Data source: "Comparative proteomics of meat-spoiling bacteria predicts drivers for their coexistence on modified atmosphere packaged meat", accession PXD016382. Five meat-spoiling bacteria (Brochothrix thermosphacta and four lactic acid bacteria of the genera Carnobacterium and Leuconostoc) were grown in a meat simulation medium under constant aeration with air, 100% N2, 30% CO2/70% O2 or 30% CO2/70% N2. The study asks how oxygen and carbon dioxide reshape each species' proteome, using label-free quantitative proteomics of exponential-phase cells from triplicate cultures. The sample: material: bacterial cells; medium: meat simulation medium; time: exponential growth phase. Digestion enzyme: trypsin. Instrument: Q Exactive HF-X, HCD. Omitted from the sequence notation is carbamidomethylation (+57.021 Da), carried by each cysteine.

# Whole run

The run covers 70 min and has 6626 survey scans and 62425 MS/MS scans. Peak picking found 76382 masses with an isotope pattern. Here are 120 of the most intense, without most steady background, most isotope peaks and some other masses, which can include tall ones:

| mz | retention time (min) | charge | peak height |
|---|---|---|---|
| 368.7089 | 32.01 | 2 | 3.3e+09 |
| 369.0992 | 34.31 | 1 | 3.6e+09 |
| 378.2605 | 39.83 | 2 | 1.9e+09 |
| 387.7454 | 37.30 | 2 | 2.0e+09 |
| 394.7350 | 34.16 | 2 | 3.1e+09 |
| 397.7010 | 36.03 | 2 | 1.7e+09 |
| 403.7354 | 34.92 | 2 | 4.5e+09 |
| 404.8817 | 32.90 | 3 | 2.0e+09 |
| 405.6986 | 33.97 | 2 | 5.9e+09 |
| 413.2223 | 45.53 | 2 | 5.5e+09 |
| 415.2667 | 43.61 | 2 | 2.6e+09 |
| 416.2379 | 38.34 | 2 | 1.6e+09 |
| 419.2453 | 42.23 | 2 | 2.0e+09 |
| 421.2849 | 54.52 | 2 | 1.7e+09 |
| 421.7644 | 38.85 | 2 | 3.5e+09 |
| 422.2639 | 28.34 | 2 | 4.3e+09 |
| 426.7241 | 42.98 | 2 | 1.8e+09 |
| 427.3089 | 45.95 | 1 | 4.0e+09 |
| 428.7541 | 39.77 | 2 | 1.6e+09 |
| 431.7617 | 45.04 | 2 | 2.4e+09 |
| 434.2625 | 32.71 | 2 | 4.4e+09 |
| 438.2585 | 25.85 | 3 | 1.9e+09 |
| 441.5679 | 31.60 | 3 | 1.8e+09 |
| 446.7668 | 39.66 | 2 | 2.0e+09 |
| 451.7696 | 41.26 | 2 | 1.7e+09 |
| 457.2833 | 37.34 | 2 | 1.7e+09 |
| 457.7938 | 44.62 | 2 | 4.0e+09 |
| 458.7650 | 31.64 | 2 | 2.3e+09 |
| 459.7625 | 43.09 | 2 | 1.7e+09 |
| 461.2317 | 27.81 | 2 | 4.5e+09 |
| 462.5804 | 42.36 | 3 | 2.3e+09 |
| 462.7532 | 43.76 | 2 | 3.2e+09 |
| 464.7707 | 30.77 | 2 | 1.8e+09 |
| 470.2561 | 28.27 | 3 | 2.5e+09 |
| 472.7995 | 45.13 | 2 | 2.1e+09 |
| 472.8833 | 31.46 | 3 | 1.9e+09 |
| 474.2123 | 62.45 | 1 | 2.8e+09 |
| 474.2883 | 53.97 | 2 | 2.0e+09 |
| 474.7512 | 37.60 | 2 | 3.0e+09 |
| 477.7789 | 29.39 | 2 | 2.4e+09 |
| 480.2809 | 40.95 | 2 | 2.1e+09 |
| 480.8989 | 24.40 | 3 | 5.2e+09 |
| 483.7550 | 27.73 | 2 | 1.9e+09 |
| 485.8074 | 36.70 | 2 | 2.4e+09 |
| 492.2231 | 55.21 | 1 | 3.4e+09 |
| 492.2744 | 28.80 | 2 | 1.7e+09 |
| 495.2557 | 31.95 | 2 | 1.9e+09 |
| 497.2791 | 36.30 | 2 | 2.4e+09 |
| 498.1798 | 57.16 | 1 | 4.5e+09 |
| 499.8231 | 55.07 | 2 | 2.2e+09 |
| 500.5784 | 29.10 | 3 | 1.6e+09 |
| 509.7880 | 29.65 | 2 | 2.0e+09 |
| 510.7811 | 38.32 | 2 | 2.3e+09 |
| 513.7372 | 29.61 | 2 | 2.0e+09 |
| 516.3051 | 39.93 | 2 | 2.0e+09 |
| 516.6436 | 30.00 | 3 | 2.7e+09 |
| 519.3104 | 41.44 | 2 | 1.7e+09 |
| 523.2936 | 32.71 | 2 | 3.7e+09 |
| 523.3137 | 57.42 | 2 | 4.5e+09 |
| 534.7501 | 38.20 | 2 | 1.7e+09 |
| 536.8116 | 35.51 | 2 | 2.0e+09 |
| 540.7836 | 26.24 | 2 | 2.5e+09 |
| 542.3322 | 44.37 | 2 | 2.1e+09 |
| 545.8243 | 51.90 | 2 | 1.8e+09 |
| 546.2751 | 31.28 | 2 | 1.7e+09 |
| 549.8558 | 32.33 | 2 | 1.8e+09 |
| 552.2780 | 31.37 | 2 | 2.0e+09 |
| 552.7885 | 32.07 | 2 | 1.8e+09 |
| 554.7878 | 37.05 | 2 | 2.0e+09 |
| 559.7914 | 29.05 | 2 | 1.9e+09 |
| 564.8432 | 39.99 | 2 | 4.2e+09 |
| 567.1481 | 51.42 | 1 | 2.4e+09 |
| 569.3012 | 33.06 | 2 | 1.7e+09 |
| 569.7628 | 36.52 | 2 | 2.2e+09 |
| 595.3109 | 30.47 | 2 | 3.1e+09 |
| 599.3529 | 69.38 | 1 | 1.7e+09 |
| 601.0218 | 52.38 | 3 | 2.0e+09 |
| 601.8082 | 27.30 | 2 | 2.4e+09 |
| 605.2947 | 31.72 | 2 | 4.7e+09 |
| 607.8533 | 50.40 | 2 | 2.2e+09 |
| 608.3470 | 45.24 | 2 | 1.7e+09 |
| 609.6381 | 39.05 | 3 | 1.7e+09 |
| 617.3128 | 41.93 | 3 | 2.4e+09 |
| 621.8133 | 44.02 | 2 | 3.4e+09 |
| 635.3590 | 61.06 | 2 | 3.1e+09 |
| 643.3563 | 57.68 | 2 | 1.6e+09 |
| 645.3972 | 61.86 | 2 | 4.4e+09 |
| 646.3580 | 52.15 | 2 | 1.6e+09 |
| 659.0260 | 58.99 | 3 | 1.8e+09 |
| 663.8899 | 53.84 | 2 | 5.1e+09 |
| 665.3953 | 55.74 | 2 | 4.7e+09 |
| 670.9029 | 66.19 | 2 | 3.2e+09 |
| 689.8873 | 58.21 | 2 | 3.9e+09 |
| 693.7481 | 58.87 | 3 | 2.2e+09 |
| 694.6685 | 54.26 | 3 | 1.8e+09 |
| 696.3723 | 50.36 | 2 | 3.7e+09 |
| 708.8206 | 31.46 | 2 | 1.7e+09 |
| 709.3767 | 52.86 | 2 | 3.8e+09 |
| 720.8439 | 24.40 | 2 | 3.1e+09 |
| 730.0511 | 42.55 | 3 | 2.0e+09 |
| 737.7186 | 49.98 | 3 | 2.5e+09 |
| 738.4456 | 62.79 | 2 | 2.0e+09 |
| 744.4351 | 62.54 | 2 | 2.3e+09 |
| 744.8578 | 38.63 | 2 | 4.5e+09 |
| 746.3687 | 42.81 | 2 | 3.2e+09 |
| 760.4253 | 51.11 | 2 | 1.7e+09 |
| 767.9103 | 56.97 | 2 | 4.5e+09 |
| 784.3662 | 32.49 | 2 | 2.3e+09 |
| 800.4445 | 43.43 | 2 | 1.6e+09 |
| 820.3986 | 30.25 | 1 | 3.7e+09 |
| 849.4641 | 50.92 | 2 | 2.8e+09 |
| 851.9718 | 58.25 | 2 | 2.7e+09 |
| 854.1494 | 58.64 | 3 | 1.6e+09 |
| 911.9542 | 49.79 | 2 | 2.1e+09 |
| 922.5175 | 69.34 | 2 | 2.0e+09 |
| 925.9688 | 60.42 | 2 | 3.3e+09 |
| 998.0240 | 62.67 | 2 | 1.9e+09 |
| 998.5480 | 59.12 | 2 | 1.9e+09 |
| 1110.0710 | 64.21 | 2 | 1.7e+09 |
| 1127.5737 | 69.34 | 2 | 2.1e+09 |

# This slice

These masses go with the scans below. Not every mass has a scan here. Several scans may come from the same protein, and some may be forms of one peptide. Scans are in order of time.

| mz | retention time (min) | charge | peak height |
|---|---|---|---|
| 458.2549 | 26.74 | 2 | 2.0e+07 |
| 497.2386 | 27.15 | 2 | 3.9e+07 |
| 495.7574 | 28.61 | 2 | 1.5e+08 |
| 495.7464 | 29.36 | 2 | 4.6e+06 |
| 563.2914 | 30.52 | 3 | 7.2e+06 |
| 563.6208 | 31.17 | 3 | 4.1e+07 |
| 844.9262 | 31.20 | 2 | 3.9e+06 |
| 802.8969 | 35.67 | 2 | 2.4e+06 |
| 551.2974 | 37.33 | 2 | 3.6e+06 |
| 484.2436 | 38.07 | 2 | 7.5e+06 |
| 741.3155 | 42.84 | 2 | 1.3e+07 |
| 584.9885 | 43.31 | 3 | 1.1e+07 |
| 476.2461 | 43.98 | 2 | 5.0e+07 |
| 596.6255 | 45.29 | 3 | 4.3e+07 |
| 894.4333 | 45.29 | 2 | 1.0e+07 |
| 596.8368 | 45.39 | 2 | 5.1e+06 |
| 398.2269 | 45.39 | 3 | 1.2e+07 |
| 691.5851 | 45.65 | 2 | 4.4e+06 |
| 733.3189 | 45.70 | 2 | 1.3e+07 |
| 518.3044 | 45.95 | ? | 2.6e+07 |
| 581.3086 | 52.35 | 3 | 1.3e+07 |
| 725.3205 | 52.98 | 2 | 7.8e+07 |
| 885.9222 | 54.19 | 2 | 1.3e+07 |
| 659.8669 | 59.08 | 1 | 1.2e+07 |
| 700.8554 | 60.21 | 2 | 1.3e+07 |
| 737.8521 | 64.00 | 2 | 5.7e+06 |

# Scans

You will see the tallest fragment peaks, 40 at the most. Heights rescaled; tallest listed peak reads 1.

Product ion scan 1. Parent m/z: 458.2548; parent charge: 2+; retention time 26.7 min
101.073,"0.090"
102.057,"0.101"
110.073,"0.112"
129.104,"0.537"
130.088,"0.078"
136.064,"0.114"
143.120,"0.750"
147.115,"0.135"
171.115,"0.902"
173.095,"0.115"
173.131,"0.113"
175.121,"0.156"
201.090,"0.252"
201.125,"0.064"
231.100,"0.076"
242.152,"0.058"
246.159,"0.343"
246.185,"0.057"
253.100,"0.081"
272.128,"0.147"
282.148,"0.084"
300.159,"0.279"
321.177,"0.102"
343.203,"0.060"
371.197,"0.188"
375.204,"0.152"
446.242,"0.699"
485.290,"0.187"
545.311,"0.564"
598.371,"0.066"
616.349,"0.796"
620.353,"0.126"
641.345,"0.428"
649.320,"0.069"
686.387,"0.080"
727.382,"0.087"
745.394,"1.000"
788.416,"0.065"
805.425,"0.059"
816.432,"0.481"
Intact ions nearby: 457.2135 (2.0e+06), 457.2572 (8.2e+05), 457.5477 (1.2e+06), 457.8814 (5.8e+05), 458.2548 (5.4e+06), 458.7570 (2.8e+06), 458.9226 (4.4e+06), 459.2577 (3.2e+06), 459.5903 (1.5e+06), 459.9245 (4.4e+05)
Shortlist:
- VAEAVAEAR 99%
Source protein: Thiamine pyrophosphate-dependent dehydrogenase E1 component subunit alpha (RAK27_09520, A0AAW9K5G8)
Fragment assignments: 745.39: y7; 171.12: b2; 616.35: y6; 143.12: a2; 446.24: y4; 545.31: y5; 816.43: y8; 246.16: y2; 300.16: b3; 201.09: internal-AE; 371.20: b4; 175.12: y1; 375.20: y3; 272.13: internal-AEA; 173.10: internal-AE-CO; 102.06: imm. E; 727.38: y7-H2O; 282.15: b3-H2O; 343.20: a4; 242.15: internal-AVA

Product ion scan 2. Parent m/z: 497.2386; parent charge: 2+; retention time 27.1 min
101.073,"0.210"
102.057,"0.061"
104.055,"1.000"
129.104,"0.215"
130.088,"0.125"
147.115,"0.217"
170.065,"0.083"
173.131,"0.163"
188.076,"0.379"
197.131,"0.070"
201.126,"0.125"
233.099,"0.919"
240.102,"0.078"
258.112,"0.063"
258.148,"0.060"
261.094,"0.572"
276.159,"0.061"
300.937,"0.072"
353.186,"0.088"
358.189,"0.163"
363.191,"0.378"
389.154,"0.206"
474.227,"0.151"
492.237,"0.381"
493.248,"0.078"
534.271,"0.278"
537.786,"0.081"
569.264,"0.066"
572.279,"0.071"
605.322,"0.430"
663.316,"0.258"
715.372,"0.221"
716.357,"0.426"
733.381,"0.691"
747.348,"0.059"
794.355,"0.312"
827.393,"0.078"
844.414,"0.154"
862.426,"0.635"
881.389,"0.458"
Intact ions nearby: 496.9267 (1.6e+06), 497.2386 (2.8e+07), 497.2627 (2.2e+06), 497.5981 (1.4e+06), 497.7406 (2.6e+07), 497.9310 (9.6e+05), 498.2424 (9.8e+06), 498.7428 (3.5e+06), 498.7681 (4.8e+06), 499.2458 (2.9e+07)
Shortlist:
- MEQIESEK 99%
Source protein: Transcription termination/antitermination protein NusG (nusG, A0AAW9JSK5)
Fragment assignments: 104.06: imm. M; 233.10: a2; 733.38: y6; 862.43: y7; 261.09: b2; 605.32: y5; 716.36: y6-NH3; 492.24: y4; 363.19: y3; 715.37: y6-H2O; 147.12: y1; 129.10: y1-H2O; 101.07: imm. Q; 389.15: b3; 358.19: y6-H2O++; 844.41: y7-H2O; 474.23: y4-H2O; 130.09: y1-NH3; 240.10: internal-EQ-H2O; 258.11: internal-EQ; 102.06: imm. E; 276.16: y2; 258.15: y2-H2O
Likely interfering peptide: ISMEGQSSR [z=2] - 201.13: b2; 534.27: y5; 663.32: y6; 794.36: y7; 881.39: y8

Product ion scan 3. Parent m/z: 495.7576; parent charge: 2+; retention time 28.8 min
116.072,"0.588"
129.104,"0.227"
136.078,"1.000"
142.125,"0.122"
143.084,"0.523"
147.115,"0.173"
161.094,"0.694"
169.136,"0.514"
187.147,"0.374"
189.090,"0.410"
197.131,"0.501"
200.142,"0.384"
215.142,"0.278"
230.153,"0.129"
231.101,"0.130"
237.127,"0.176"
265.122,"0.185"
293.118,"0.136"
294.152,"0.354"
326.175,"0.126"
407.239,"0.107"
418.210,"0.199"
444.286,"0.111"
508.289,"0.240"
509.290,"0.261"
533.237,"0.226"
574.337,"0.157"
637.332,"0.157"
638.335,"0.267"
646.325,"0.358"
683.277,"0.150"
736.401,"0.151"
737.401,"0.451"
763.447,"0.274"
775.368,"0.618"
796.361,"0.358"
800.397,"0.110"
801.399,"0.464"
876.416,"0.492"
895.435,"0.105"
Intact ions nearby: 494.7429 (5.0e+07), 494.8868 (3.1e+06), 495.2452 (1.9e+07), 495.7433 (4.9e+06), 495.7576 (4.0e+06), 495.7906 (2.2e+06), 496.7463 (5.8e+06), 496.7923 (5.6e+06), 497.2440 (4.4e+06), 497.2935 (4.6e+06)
Shortlist:
- ITEIDNER at M+1 99%
Source protein: Transcription termination/antitermination protein NusG (nusG, A0AAW9JSK5)
Fragment assignments: 775.37: y6; 197.13: b2-H2O; 876.42: y7; 187.15: a2; 646.33: y5; 215.14: b2; 533.24: y4; 418.21: y3; 326.18: b3-H2O

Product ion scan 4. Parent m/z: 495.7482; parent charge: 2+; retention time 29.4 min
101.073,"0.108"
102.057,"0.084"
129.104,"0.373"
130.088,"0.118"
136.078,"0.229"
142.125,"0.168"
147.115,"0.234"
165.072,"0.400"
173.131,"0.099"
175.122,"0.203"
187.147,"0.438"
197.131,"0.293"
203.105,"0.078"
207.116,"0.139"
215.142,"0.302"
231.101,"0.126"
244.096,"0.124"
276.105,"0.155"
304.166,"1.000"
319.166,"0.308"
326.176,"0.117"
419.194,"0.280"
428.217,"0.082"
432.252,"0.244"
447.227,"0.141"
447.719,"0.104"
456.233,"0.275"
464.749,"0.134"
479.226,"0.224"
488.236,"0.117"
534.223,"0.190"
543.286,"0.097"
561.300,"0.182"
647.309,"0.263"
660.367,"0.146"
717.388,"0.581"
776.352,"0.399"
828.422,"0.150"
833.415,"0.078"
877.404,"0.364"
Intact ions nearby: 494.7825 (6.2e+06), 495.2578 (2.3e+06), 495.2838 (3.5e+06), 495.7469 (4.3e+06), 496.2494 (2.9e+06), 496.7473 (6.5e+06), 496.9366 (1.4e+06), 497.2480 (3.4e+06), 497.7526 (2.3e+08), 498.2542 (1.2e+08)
Shortlist:
- ITEIDN[+0.9840]ER 99%
Source protein: Transcription termination/antitermination protein NusG (nusG, A0AAW9JSK5)
Fragment assignments: 304.17: y2; 187.15: a2; 776.35: y6; 877.40: y7; 215.14: b2; 197.13: b2-H2O; 419.19: y3; 647.31: y5; 175.12: y1; 534.22: y4; 231.10: internal-TE; 326.18: b3-H2O; 102.06: imm. E; 203.11: internal-TE-CO

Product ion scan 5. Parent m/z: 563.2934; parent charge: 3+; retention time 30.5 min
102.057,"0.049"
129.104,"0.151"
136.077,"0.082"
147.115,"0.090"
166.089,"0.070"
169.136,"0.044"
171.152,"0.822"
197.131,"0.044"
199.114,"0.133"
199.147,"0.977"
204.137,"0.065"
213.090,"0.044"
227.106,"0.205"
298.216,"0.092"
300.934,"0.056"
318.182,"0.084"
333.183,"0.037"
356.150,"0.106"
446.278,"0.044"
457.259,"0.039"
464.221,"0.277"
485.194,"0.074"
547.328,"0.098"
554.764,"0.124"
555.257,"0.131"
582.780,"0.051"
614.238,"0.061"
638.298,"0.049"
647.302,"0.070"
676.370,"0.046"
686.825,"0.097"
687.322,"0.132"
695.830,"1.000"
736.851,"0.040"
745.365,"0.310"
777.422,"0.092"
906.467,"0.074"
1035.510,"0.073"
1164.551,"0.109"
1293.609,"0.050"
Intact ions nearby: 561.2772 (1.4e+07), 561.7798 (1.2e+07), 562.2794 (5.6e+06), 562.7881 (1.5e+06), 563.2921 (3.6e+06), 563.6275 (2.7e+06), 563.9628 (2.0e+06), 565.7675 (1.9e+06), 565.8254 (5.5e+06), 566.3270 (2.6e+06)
Shortlist:
- VVVPEEEETETKNGK 99%
Source protein: Transcription termination/antitermination protein NusG (nusG, A0AAW9JSK5)
Fragment assignments: 695.83: y12++; 199.15: b2; 171.15: a2; 745.37: y13++; 464.22: y12+++; 227.11: internal-PE; 129.10: y1-H2O; 687.32: y12-NH3++; 1164.55: y10; 356.15: internal-PEE; 547.33: y5; 686.83: y12-H2O++; 298.22: b3; 777.42: y7; 147.12: y1; 318.18: y3; 906.47: y8; 485.19: internal-PEEE; 1035.51: y9; 647.30: y11++; 204.14: y2; 614.24: internal-PEEEE; 582.78: y10++; 1293.61: y11; 638.30: y11-H2O++; 102.06: imm. E; 676.37: y6; 169.14: internal-VP-CO; 197.13: internal-VP; 446.28: y4; 736.85: y13-NH3++

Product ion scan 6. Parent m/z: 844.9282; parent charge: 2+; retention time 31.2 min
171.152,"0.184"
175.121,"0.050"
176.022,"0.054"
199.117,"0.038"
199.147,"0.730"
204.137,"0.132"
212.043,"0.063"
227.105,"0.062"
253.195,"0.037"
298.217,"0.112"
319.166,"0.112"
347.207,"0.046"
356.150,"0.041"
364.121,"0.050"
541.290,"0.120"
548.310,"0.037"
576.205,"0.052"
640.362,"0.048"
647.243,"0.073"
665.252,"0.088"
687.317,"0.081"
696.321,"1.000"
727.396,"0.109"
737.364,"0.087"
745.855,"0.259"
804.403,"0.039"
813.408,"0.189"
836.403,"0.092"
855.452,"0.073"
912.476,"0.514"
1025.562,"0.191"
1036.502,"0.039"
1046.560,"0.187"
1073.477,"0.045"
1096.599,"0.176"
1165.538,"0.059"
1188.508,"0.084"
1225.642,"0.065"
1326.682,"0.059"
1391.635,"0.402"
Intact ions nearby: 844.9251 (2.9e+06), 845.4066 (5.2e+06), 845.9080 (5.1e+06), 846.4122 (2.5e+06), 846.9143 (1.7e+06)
Compared with scan 5, this peptide measures about 0.98 Da heavier. Shared peaks include that scan's b2, b3 and y2. Moved by the same mass, divided by the ion's charge: scan 5's y3 to 319.17, y5 to 548.31, y9 to 1036.50, y10 to 1165.54, y12++ to 696.32.
Shortlist:
- VVVPEEEETETKN[+0.9840]GK 90%
Source protein: Transcription termination/antitermination protein NusG (nusG, A0AAW9JSK5)
Fragment assignments: 696.32: y12++; 199.15: b2; 1391.64: y12; 745.86: y13++; 171.15: a2; 204.14: y2; 319.17: y3; 298.22: b3; 687.32: y12-H2O++; 227.11: internal-PE; 1165.54: y10; 356.15: internal-PEE; 1036.50: y9; 548.31: y5

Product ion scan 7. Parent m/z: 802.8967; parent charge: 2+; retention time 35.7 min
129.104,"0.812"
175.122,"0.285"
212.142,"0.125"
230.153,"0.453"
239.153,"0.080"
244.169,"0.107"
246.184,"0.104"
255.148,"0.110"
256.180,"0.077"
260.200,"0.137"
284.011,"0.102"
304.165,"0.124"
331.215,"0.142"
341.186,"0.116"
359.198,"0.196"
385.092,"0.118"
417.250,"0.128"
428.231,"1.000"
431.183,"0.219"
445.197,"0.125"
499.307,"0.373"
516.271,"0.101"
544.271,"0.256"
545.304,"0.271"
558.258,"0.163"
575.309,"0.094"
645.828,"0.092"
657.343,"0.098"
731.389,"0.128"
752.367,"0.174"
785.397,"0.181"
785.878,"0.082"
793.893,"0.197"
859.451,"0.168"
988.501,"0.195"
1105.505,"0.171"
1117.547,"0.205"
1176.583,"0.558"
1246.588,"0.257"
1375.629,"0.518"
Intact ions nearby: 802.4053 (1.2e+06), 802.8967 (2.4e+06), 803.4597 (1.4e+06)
Shortlist:
- TKEEEEQWQIER 90%
Source protein: Thiamine pyrophosphate-dependent dehydrogenase E1 component subunit alpha (RAK27_09520, A0AAW9K5G8)
Fragment assignments: 428.23: internal-WQI; 1375.63: y10; 230.15: b2; 175.12: y1; 545.30: y4; 1246.59: y9; 1117.55: y8; 793.89: parent-H2O++; 359.20: b3; 988.50: y7; 752.37: y11++; 859.45: y6; 417.25: y3; 731.39: y5; 212.14: b2-H2O; 304.17: y2; 341.19: b3-H2O

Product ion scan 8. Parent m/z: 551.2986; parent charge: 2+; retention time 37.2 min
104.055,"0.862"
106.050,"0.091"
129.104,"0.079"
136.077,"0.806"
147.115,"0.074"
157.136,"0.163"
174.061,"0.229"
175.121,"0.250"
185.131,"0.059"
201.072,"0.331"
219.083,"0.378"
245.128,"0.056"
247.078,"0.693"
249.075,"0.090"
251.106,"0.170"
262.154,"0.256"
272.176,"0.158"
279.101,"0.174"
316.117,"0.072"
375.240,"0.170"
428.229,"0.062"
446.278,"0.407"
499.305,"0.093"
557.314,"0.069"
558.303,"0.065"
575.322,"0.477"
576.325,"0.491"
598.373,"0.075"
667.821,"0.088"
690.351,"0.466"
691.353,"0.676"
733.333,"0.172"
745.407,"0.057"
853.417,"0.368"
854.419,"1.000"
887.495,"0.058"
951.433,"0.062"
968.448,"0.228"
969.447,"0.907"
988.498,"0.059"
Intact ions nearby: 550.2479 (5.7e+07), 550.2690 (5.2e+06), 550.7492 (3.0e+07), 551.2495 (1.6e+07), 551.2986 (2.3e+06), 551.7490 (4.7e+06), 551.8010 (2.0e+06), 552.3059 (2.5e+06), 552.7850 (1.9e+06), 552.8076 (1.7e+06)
Shortlist:
- IDQM[+15.9949]VNIPR 90%
Source protein: Thiamine pyrophosphate-dependent dehydrogenase E1 component subunit alpha (RAK27_09520, A0AAW9K5G8)
Fragment assignments: 104.06: imm. M; 175.12: y1; 272.18: y2; 499.31: y4; 598.37: y5; 988.50: y8; 745.41: y6
Likely interfering peptide: MDYDEAISR [z=2] - 247.08: b2; 262.15: y2; 375.24: y3; 446.28: y4; 575.32: y5; 690.35: y6; 853.42: y7; 968.45: y8

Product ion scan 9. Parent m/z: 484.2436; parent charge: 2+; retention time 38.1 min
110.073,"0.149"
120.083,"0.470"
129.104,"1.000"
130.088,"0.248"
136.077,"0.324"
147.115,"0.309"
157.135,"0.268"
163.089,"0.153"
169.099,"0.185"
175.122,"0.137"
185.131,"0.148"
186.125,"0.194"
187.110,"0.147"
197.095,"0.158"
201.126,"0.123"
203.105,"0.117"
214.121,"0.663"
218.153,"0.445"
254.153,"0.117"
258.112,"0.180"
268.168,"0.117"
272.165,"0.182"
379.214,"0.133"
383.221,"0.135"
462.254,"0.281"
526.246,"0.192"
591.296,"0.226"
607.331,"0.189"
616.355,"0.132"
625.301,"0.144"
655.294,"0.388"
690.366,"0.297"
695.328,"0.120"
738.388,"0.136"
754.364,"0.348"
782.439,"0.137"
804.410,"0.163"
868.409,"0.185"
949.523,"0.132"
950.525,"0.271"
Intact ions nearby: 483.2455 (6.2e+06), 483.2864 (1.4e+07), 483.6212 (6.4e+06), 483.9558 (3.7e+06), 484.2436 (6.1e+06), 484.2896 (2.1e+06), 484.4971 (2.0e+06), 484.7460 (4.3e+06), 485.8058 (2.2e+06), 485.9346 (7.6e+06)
Shortlist:
- VNVEM[+15.9949]FGR 99%
Source protein: Transcription termination/antitermination protein NusG (nusG, A0AAW9JSK5)
Fragment assignments: 214.12: b2; 120.08: imm. F; 655.29: y5; 754.36: y6; 690.37: y6-CH4SO; 462.25: y4-CH4SO; 591.30: y5-CH4SO; 186.13: a2; 526.25: y4; 868.41: y7; 804.41: y7-CH4SO; 197.10: b2-NH3; 175.12: y1; 379.21: y3

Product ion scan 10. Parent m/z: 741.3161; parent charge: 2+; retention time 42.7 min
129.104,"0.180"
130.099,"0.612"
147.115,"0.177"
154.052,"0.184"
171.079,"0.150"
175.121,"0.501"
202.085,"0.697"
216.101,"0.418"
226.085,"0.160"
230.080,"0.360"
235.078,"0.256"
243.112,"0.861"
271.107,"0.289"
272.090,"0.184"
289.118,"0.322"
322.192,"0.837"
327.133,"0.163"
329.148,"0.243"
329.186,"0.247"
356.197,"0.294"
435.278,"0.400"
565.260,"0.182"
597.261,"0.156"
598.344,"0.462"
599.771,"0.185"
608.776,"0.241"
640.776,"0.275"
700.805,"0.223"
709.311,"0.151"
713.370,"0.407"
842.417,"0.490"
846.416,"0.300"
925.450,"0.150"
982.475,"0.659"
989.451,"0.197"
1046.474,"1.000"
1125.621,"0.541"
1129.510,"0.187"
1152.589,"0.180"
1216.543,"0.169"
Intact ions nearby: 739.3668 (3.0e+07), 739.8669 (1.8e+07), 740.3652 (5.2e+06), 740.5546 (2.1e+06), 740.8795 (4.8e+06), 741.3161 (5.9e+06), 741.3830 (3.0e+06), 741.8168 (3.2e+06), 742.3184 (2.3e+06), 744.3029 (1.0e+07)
Shortlist:
- SNSM[+15.9949]GM[+15.9949]EDYIFR 99%
Source protein: Transcription termination/antitermination protein NusG (nusG, A0AAW9JSK5)
Fragment assignments: 1046.47: y8; 322.19: y2; 202.09: b2; 982.48: y8-CH4SO; 175.12: y1; 842.42: y6; 598.34: y4; 713.37: y5; 435.28: y3; 289.12: b3; 271.11: b3-H2O; 640.78: y10++; 235.08: internal-SM[+15.9949]; 608.78: y10-CH4SO++; 989.45: y7; 1129.51: y9-CH4SO; 272.09: b3-NH3; 565.26: y9-CH4SO++; 1216.54: y10-CH4SO; 597.26: y9++; 709.31: parent-CH4SO++; 925.45: y7-CH4SO

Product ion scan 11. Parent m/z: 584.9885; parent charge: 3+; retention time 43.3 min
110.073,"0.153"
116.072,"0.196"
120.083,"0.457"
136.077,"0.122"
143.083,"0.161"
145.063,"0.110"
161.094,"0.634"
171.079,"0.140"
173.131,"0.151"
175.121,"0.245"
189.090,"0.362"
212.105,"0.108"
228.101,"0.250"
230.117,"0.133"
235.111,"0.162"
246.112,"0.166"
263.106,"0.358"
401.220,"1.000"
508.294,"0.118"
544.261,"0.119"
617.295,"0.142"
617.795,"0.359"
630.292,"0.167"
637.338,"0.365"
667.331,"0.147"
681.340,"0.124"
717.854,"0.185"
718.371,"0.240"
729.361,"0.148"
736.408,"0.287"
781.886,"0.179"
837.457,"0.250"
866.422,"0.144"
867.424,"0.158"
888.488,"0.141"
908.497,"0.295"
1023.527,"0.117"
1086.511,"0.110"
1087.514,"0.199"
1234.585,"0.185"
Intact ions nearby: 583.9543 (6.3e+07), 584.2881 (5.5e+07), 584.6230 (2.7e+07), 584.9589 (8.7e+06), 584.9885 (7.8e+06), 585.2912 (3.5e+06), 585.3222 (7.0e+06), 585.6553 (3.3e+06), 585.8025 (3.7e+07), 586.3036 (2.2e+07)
Shortlist:
- TSHIQNLAGLTDNQLK 90%
Source protein: Thiamine pyrophosphate-dependent dehydrogenase E1 component subunit alpha (RAK27_09520, A0AAW9K5G8)
Fragment assignments: 161.09: a2; 189.09: b2; 617.80: b12-NH3++; 718.37: y6; 1234.59: b12-NH3; 110.07: imm. H; 888.49: y8; 171.08: b2-H2O; 681.34: b6

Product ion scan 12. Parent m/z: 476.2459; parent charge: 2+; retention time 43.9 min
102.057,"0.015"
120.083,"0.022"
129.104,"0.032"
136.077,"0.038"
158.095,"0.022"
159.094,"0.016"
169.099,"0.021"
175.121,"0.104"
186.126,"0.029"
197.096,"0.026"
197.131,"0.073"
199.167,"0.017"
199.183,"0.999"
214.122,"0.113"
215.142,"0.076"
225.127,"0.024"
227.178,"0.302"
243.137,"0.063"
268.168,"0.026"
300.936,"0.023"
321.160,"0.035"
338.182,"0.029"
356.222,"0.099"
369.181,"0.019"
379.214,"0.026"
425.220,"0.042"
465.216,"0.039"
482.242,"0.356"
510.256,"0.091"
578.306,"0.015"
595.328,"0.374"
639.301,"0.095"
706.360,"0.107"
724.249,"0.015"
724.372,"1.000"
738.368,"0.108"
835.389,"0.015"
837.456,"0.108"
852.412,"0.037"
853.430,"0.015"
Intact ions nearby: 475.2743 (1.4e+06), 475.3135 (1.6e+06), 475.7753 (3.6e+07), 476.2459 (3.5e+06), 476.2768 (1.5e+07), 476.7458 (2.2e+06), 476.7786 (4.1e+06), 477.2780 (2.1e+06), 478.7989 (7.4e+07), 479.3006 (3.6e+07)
Relative to scan 9, this peptide measures about 16.00 Da lighter. Shared peaks include scan 9's b2, y1 and y3. Shifted by that mass: scan 9's y4 to 510.26, y5 to 639.30, y6 to 738.37, y7 to 852.41.
Shortlist:
- VNVEMFGR 90%
Source protein: Transcription termination/antitermination protein NusG (nusG, A0AAW9JSK5)
Fragment assignments: 214.12: b2; 738.37: y6; 175.12: y1; 639.30: y5; 510.26: y4; 852.41: y7; 186.13: a2; 197.10: b2-NH3; 379.21: y3; 158.10: y1-NH3; 120.08: imm. F; 102.06: imm. E; 835.39: y7-NH3
Likely interfering peptide: LIEIGSYR [z=2] - 227.18: b2; 356.22: b3; 425.22: y3; 482.24: y4; 595.33: y5; 724.37: y6; 837.46: y7

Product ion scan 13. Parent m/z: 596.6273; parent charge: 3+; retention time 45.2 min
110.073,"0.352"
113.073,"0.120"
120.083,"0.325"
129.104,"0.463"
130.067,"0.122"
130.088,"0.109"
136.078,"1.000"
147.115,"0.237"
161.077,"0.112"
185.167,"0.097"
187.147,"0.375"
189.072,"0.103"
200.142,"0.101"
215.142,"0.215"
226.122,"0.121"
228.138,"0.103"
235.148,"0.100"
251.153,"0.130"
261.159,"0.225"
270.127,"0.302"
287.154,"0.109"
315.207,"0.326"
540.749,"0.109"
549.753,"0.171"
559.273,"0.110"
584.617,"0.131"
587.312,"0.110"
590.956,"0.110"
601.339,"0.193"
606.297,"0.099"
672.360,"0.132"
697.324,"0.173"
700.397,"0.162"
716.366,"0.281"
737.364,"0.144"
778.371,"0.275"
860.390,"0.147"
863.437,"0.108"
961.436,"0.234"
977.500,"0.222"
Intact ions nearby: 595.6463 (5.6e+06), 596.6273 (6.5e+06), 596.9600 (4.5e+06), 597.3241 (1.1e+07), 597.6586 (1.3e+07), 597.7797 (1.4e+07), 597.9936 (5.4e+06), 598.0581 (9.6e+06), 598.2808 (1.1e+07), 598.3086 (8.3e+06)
Shortlist:
- QWYVLHTYSGYENK 99%
Source protein: Transcription termination/antitermination protein NusG (nusG, A0AAW9JSK5)
Fragment assignments: 136.08: imm. Y; 129.10: y1-H2O; 110.07: imm. H; 147.12: y1; 961.44: y8; 261.16: y2; 697.32: y6; 549.75: y9++; 860.39: y7; 737.36: y12++; 672.36: b5-H2O; 251.15: internal-LH; 559.27: b4-H2O; 540.75: y9-H2O++; 130.09: y1-NH3; 287.15: a2; 606.30: y10++

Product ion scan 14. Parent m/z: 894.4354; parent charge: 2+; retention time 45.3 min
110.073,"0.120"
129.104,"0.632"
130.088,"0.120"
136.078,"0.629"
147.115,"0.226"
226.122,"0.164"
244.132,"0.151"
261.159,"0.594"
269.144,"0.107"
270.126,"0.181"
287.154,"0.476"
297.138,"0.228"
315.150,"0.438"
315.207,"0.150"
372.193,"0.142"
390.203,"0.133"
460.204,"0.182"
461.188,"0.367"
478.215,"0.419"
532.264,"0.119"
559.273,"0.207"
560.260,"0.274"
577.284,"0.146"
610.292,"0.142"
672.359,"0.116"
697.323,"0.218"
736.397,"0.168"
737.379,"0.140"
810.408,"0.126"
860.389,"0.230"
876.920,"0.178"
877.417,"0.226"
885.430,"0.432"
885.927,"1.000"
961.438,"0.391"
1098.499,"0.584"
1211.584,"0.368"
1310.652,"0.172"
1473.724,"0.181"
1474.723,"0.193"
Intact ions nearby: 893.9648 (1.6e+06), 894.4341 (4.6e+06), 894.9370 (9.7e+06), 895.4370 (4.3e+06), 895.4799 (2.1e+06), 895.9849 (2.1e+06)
The same neutral mass as scan 13, at another charge and at about the same time. Shared peaks include scan 13's y1, y2, y6, y7 and y8.
Shortlist:
- QWYVLHTYSGYENK 99%
Source protein: Transcription termination/antitermination protein NusG (nusG, A0AAW9JSK5)
Fragment assignments: 885.93: parent-NH3++; 129.10: y1-H2O; 136.08: imm. Y; 261.16: y2; 1098.50: y9; 287.15: a2; 315.15: b2; 885.43: parent-H2O++; 478.22: b3; 961.44: y8; 1211.58: y10; 461.19: b3-NH3; 560.26: b4-NH3; 860.39: y7; 297.14: b2-H2O; 147.12: y1; 697.32: y6; 559.27: b4-H2O; 1474.72: y12 13C; 460.20: b3-H2O; 1473.72: y12; 1310.65: y11; 244.13: y2-NH3; 577.28: b4; 610.29: y5; 372.19: y3-H2O; 390.20: y3; 810.41: b6-NH3; 130.09: y1-NH3; 110.07: imm. H; 672.36: b5-H2O

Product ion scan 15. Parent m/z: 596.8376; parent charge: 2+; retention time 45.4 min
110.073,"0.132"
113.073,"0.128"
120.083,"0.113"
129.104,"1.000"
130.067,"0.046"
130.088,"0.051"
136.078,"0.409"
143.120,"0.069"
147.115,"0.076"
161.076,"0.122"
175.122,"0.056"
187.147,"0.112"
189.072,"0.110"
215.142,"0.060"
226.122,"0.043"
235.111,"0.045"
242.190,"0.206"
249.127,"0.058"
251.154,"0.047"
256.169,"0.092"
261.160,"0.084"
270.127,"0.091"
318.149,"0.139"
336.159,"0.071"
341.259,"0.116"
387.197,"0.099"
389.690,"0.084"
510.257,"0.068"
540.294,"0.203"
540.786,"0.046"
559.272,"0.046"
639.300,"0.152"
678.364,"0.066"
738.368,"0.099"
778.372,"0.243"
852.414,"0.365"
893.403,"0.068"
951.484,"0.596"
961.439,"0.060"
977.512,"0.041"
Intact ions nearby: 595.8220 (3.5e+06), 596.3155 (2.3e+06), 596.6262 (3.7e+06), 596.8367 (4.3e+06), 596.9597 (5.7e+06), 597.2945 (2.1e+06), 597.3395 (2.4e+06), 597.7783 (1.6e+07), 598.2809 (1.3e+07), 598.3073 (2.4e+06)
Against scan 12, this peptide measures about 241.18 Da heavier. Shared peaks include scan 12's y1, y4, y5, y6 and y7.
Shortlist:
- LKVNVEMFGR 99%
Source protein: Transcription termination/antitermination protein NusG (nusG, A0AAW9JSK5)
Fragment assignments: 951.48: y8; 852.41: y7; 242.19: b2; 540.29: y9++; 639.30: y5; 341.26: b3; 120.08: imm. F; 738.37: y6; 510.26: y4; 175.12: y1

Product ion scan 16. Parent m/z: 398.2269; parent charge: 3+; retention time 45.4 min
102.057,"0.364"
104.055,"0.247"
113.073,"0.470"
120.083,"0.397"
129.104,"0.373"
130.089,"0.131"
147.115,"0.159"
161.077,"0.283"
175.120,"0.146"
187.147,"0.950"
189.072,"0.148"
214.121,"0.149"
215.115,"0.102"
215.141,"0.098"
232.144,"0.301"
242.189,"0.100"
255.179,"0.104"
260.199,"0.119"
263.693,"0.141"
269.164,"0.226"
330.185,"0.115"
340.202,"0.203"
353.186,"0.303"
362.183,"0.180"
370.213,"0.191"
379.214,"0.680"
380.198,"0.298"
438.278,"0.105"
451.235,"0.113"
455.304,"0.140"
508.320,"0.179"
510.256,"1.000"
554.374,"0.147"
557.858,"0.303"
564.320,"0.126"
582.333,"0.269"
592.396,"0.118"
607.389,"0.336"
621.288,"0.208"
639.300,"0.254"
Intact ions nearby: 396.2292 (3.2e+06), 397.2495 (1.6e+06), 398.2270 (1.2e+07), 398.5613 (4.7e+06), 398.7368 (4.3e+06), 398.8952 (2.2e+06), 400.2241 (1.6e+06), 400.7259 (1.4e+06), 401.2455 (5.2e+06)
Same neutral mass as scan 15, at another charge and at about the same time. The peaks in common include scan 15's b2, y1, y4 and y5.
Shortlist:
- LKVNVEMFGR 99%
Source protein: Transcription termination/antitermination protein NusG (nusG, A0AAW9JSK5)
Fragment assignments: 510.26: y4; 379.21: y3; 120.08: imm. F; 102.06: imm. E; 232.14: y2; 639.30: y5; 104.06: imm. M; 621.29: y5-H2O; 362.18: y3-NH3; 554.37: b5; 175.12: y1; 455.30: b4; 438.28: b4-NH3; 215.12: y2-NH3; 242.19: b2

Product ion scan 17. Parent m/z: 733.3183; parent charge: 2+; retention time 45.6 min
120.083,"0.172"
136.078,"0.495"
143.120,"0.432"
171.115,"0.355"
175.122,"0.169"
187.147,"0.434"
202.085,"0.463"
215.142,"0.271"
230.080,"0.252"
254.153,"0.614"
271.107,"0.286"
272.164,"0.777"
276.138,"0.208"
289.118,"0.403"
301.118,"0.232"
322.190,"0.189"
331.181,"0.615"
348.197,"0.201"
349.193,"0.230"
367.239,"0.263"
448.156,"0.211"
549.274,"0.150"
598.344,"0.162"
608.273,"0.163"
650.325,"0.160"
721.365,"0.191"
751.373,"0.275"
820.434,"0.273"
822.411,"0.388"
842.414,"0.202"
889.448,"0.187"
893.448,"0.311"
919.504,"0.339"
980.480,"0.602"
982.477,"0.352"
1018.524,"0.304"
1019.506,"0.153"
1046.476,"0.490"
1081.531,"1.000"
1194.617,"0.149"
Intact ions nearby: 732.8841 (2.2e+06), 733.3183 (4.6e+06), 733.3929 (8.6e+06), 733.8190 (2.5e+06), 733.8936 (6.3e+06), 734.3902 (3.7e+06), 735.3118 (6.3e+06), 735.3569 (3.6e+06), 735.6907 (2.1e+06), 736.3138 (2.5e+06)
Compared with scan 10, the neutral mass is about 16.00 Da lighter. Shared peaks include scan 10's b2, b3, y1, y2, y4, y6 and y8.
Shortlist:
- SNSMGM[+15.9949]EDYIFR 99%
Source protein: Transcription termination/antitermination protein NusG (nusG, A0AAW9JSK5)
Fragment assignments: 136.08: imm. Y; 1046.48: y8; 202.09: b2; 289.12: b3; 982.48: y8-CH4SO; 271.11: b3-H2O; 842.41: y6; 322.19: y2; 120.08: imm. F; 175.12: y1; 598.34: y4

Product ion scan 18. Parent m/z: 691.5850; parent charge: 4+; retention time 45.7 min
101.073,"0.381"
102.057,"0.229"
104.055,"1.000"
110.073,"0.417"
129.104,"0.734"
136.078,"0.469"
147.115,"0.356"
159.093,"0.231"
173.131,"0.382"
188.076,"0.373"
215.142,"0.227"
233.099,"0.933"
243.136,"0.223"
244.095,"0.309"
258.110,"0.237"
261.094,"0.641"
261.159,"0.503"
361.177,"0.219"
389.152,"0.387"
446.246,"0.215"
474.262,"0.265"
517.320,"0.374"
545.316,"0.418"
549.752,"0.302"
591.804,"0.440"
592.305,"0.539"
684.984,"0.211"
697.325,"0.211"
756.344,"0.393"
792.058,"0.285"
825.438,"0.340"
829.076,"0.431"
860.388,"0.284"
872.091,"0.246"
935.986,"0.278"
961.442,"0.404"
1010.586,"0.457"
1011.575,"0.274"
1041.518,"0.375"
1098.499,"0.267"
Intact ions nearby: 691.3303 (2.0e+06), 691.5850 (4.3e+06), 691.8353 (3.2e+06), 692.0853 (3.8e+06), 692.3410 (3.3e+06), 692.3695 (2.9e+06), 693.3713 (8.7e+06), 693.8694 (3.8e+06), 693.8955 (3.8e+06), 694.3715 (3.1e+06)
Shortlist:
- MEQIESEKQWYVLHTYSGYENK at M+1 90%
Source protein: Transcription termination/antitermination protein NusG (nusG, A0AAW9JSK5)
Fragment assignments: 104.06: imm. M; 233.10: a2; 129.10: y1-H2O; 261.09: b2; 261.16: y2; 136.08: imm. Y; 110.07: imm. H; 961.44: y8; 389.15: b3; 101.07: imm. Q; 147.12: y1; 244.10: internal-EN; 549.75: y9++; 792.06: y19+++; 860.39: y7; 1098.50: y9; 258.11: internal-EQ; 159.09: imm. W; 102.06: imm. E; 215.14: internal-IE-CO; 243.14: internal-IE; 697.33: y6

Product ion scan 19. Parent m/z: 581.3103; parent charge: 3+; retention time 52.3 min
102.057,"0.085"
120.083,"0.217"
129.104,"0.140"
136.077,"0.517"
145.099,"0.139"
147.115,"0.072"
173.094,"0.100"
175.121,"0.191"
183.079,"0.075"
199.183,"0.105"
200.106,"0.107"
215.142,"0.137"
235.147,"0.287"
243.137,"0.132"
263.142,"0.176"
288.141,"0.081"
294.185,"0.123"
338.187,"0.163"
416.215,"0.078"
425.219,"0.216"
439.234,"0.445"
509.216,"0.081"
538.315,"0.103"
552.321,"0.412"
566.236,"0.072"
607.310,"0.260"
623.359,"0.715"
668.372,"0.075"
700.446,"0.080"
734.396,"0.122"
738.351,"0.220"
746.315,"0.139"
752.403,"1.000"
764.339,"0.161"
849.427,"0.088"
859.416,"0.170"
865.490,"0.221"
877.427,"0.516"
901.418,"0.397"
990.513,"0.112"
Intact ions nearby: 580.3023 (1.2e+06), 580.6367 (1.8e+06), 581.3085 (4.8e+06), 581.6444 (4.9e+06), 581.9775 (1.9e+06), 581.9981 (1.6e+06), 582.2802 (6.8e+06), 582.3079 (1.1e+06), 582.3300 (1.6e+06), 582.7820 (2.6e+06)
Shortlist:
- AQDGHGPTLIEALTYR 99%
Source protein: Thiamine pyrophosphate-dependent dehydrogenase E1 component subunit alpha (RAK27_09520, A0AAW9K5G8)
Fragment assignments: 752.40: y6; 623.36: y5; 136.08: imm. Y; 877.43: b9; 439.23: y3; 552.32: y4; 865.49: y7; 175.12: y1; 859.42: b9-H2O; 338.19: y2; 764.34: b8; 215.14: internal-TL; 243.14: internal-IE; 734.40: y6-H2O; 990.51: b10; 200.11: b2; 849.43: a9; 102.06: imm. E; 509.22: b5; 183.08: b2-NH3; 566.24: b6

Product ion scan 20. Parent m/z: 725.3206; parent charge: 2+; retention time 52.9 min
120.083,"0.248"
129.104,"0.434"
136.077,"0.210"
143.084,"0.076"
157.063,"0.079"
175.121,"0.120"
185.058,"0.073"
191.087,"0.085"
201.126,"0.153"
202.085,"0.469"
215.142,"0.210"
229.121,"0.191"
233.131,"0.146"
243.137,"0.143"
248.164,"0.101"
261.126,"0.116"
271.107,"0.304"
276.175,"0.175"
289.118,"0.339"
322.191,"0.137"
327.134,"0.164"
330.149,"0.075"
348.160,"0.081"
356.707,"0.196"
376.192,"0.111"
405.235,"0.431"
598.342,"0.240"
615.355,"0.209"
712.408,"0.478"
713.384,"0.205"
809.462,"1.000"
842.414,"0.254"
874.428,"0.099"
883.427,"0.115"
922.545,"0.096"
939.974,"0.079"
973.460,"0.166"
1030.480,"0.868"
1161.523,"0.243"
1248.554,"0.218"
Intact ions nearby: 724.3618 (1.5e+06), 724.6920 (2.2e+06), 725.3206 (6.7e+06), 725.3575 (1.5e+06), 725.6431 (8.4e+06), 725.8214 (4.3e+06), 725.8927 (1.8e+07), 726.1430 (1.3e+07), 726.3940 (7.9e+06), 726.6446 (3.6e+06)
Relative to scan 17, the neutral mass is about 16.00 Da lighter. The peaks in common include scan 17's b2, b3, y1, y2, y4 and y6. Shifted by that mass: scan 17's y8 to 1030.48.
Shortlist:
- SNSMGMEDYIFR 99%
Source protein: Transcription termination/antitermination protein NusG (nusG, A0AAW9JSK5)
Fragment assignments: 1030.48: y8; 202.09: b2; 289.12: b3; 271.11: b3-H2O; 842.41: y6; 120.08: imm. F; 1161.52: y9; 598.34: y4; 1248.55: y10; 136.08: imm. Y; 973.46: y7; 322.19: y2; 175.12: y1; 261.13: a3; 185.06: b2-NH3
Likely interfering peptide: DLFKPSEDQTKEPYSIVIPPPNVTGK [z=4] - 229.12: b2; 376.19: b3; 615.36: y6; 712.41: y7; 809.46: y8; 922.55: y9

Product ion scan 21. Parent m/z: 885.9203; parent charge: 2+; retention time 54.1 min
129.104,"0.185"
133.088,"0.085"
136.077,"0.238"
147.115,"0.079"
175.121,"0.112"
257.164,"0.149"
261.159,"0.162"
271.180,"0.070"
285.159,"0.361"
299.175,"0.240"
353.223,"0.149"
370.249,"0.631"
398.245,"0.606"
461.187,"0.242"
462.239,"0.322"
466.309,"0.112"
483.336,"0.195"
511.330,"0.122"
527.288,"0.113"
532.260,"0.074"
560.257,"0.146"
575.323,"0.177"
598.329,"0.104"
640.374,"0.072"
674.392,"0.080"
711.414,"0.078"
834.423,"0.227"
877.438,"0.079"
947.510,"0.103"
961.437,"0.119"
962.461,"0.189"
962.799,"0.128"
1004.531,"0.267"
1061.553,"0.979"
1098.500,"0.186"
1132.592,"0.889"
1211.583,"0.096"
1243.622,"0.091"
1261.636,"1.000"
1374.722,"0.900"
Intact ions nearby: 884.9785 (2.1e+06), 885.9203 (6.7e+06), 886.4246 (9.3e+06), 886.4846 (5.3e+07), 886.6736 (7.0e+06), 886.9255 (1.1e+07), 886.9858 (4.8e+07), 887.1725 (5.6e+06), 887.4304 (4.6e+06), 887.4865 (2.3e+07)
Relative to scan 14, this peptide measures about 17.03 Da lighter. The peaks in common include scan 14's y1, y2, y8, y9 and y10. Moved by the same mass: scan 14's b3 to 461.19, b4 to 560.26.
Shortlist:
- [-17.0265]-QWYVLHTYSGYENK 90%
Source protein: Transcription termination/antitermination protein NusG (nusG, A0AAW9JSK5)
Fragment assignments: 461.19: b3; 136.08: imm. Y; 1098.50: y9; 129.10: y1-H2O; 261.16: y2; 560.26: b4; 961.44: y8; 1211.58: y10; 147.12: y1; 532.26: a4
Likely interfering peptide: LGAGVIEAGGLCVIGTER [z=2] - 175.12: y1; 299.18: b4; 398.25: b5; 462.24: y4; 511.33: b6; 575.32: y5; 640.37: b7; 674.39: y6; 711.41: b8; 834.42: y7; 947.51: y8; 1004.53: y9; 1061.55: y10; 1132.59: y11; 1261.64: y12; 1374.72: y13

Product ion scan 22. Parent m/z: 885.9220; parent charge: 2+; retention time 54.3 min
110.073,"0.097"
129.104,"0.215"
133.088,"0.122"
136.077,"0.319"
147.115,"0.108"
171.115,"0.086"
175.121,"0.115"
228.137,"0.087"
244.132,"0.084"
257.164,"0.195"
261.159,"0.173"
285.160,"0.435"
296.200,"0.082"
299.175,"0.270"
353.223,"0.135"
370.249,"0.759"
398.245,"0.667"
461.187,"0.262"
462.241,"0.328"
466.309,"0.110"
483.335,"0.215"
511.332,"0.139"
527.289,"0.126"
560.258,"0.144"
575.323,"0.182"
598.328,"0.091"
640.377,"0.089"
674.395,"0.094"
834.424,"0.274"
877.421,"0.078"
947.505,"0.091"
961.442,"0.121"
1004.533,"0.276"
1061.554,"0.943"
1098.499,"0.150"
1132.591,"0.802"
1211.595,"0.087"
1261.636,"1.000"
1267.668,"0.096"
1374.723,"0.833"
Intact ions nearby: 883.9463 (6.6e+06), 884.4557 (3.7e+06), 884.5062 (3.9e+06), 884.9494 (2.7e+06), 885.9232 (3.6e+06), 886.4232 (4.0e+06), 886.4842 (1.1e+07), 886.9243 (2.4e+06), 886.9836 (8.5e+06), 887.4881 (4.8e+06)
Same precursor as scan 21 and at about the same time. The peaks in common include that scan's b3, b4, y1, y2, y8, y9 and y10.
Shortlist:
- [-17.0265]-QWYVLHTYSGYENK 90%
Source protein: Transcription termination/antitermination protein NusG (nusG, A0AAW9JSK5)
Fragment assignments: 136.08: imm. Y; 461.19: b3; 129.10: y1-H2O; 261.16: y2; 1098.50: y9; 560.26: b4; 961.44: y8; 147.12: y1; 110.07: imm. H; 1211.60: y10; 244.13: y2-NH3
Likely interfering peptide: LGAGVIEAGGLCVIGTER [z=2] - 171.12: b2; 175.12: y1; 299.18: b4; 398.25: b5; 511.33: b6; 575.32: y5; 640.38: b7; 674.40: y6; 834.42: y7; 947.51: y8; 1004.53: y9; 1061.55: y10; 1132.59: y11; 1261.64: y12; 1374.72: y13

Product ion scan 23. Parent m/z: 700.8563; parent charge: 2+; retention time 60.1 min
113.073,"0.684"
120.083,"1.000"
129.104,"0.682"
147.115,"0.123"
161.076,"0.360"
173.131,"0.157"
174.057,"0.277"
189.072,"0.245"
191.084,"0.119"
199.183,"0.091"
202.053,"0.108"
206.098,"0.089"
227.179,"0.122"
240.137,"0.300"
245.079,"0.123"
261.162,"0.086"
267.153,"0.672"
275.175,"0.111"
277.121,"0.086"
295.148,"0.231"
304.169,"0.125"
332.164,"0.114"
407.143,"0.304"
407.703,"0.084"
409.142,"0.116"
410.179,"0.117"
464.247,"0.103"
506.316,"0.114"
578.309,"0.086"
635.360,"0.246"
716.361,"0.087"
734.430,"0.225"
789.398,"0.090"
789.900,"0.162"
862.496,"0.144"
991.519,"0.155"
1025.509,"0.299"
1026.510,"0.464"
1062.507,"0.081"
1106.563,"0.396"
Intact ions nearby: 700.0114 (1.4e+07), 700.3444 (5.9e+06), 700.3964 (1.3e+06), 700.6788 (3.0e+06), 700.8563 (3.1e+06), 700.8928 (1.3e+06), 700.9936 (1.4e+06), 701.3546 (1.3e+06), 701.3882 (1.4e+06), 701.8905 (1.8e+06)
Shortlist:
- FFDEQVEALFR 99%
Source protein: Thiamine pyrophosphate-dependent dehydrogenase E1 component subunit alpha (RAK27_09520, A0AAW9K5G8)
Fragment assignments: 120.08: imm. F; 267.15: a2; 1106.56: y9; 635.36: y5; 295.15: b2; 734.43: y6; 862.50: y7; 410.18: b3; 506.32: y4

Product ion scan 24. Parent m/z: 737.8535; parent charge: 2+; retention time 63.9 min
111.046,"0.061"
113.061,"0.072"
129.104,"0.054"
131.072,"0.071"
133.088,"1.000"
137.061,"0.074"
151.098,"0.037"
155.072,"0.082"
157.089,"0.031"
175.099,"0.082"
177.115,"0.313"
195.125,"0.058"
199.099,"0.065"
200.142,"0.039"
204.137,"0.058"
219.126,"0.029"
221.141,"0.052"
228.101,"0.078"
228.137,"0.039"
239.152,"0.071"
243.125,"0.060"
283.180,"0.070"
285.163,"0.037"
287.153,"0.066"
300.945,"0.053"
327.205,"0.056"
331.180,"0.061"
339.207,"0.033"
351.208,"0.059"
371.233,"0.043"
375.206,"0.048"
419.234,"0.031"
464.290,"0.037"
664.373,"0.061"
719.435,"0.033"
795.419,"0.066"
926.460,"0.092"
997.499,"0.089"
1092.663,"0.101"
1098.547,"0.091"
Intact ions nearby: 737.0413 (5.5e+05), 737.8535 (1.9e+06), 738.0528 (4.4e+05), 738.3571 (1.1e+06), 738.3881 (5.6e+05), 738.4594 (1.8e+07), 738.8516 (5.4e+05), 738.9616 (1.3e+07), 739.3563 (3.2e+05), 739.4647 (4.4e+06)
Shortlist:
- GTSMTAMMAELFGK 99%
Source protein: Thiamine pyrophosphate-dependent dehydrogenase E1 component subunit alpha (RAK27_09520, A0AAW9K5G8)
Fragment assignments: 926.46: y8; 1098.55: y10; 997.50: y9; 228.10: b3-H2O; 795.42: y7; 664.37: y6; 351.21: y3; 204.14: y2; 129.10: y1-H2O; 464.29: y4

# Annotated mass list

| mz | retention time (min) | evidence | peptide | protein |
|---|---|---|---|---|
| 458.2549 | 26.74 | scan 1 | VAEAVAEAR | Thiamine pyrophosphate-dependent dehydrogenase E1 component subunit alpha (A0AAW9K5G8) |
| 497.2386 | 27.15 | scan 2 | MEQIESEK | nusG |
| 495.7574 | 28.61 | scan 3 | ITEIDNER at M+1 | nusG |
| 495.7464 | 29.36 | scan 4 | ITEIDN[+0.9840]ER | nusG |
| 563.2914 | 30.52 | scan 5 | VVVPEEEETETKNGK | nusG |
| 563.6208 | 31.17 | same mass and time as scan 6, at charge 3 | VVVPEEEETETKN[+0.9840]GK | nusG |
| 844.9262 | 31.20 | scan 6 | VVVPEEEETETKN[+0.9840]GK | nusG |
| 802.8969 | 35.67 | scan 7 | TKEEEEQWQIER | Thiamine pyrophosphate-dependent dehydrogenase E1 component subunit alpha (A0AAW9K5G8) |
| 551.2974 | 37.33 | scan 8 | IDQM[+15.9949]VNIPR | Thiamine pyrophosphate-dependent dehydrogenase E1 component subunit alpha (A0AAW9K5G8) |
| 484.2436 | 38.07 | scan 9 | VNVEM[+15.9949]FGR | nusG |
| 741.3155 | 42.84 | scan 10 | SNSM[+15.9949]GM[+15.9949]EDYIFR | nusG |
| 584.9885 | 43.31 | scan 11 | TSHIQNLAGLTDNQLK | Thiamine pyrophosphate-dependent dehydrogenase E1 component subunit alpha (A0AAW9K5G8) |
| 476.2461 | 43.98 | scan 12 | VNVEMFGR | nusG |
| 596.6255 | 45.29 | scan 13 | QWYVLHTYSGYENK | nusG |
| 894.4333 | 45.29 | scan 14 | QWYVLHTYSGYENK | nusG |
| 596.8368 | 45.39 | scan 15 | LKVNVEMFGR | nusG |
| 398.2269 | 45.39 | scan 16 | LKVNVEMFGR | nusG |
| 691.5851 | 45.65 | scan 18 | MEQIESEKQWYVLHTYSGYENK at M+1 | nusG |
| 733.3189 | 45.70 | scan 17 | SNSMGM[+15.9949]EDYIFR | nusG |
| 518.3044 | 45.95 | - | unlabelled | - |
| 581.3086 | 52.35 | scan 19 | AQDGHGPTLIEALTYR | Thiamine pyrophosphate-dependent dehydrogenase E1 component subunit alpha (A0AAW9K5G8) |
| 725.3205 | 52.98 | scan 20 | SNSMGMEDYIFR | nusG |
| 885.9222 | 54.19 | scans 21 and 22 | [-17.0265]-QWYVLHTYSGYENK | nusG |
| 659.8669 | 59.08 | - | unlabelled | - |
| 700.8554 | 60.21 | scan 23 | FFDEQVEALFR | Thiamine pyrophosphate-dependent dehydrogenase E1 component subunit alpha (A0AAW9K5G8) |
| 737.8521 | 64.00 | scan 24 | GTSMTAMMAELFGK | Thiamine pyrophosphate-dependent dehydrogenase E1 component subunit alpha (A0AAW9K5G8) |

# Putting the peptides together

- Scans 1, 7, 8, 11, 19, 23 and 24: 7 peptides of Thiamine pyrophosphate-dependent dehydrogenase E1 component subunit alpha (RAK27_09520, A0AAW9K5G8). These scans cover residues 2-17, 28-38, 83-96, 190-198, 232-247, 261-272 and 304-312 of its 329 residues.
- Scans 2, 3, 4, 5, 6, 9, 10, 12, 13, 14, 15, 16, 17, 18, 20, 21 and 22: 8 peptides of Transcription termination/antitermination protein NusG (nusG, A0AAW9JSK5). These scans cover residues 1-22, 31-57, 149-156 and 159-168 of its 182 residues.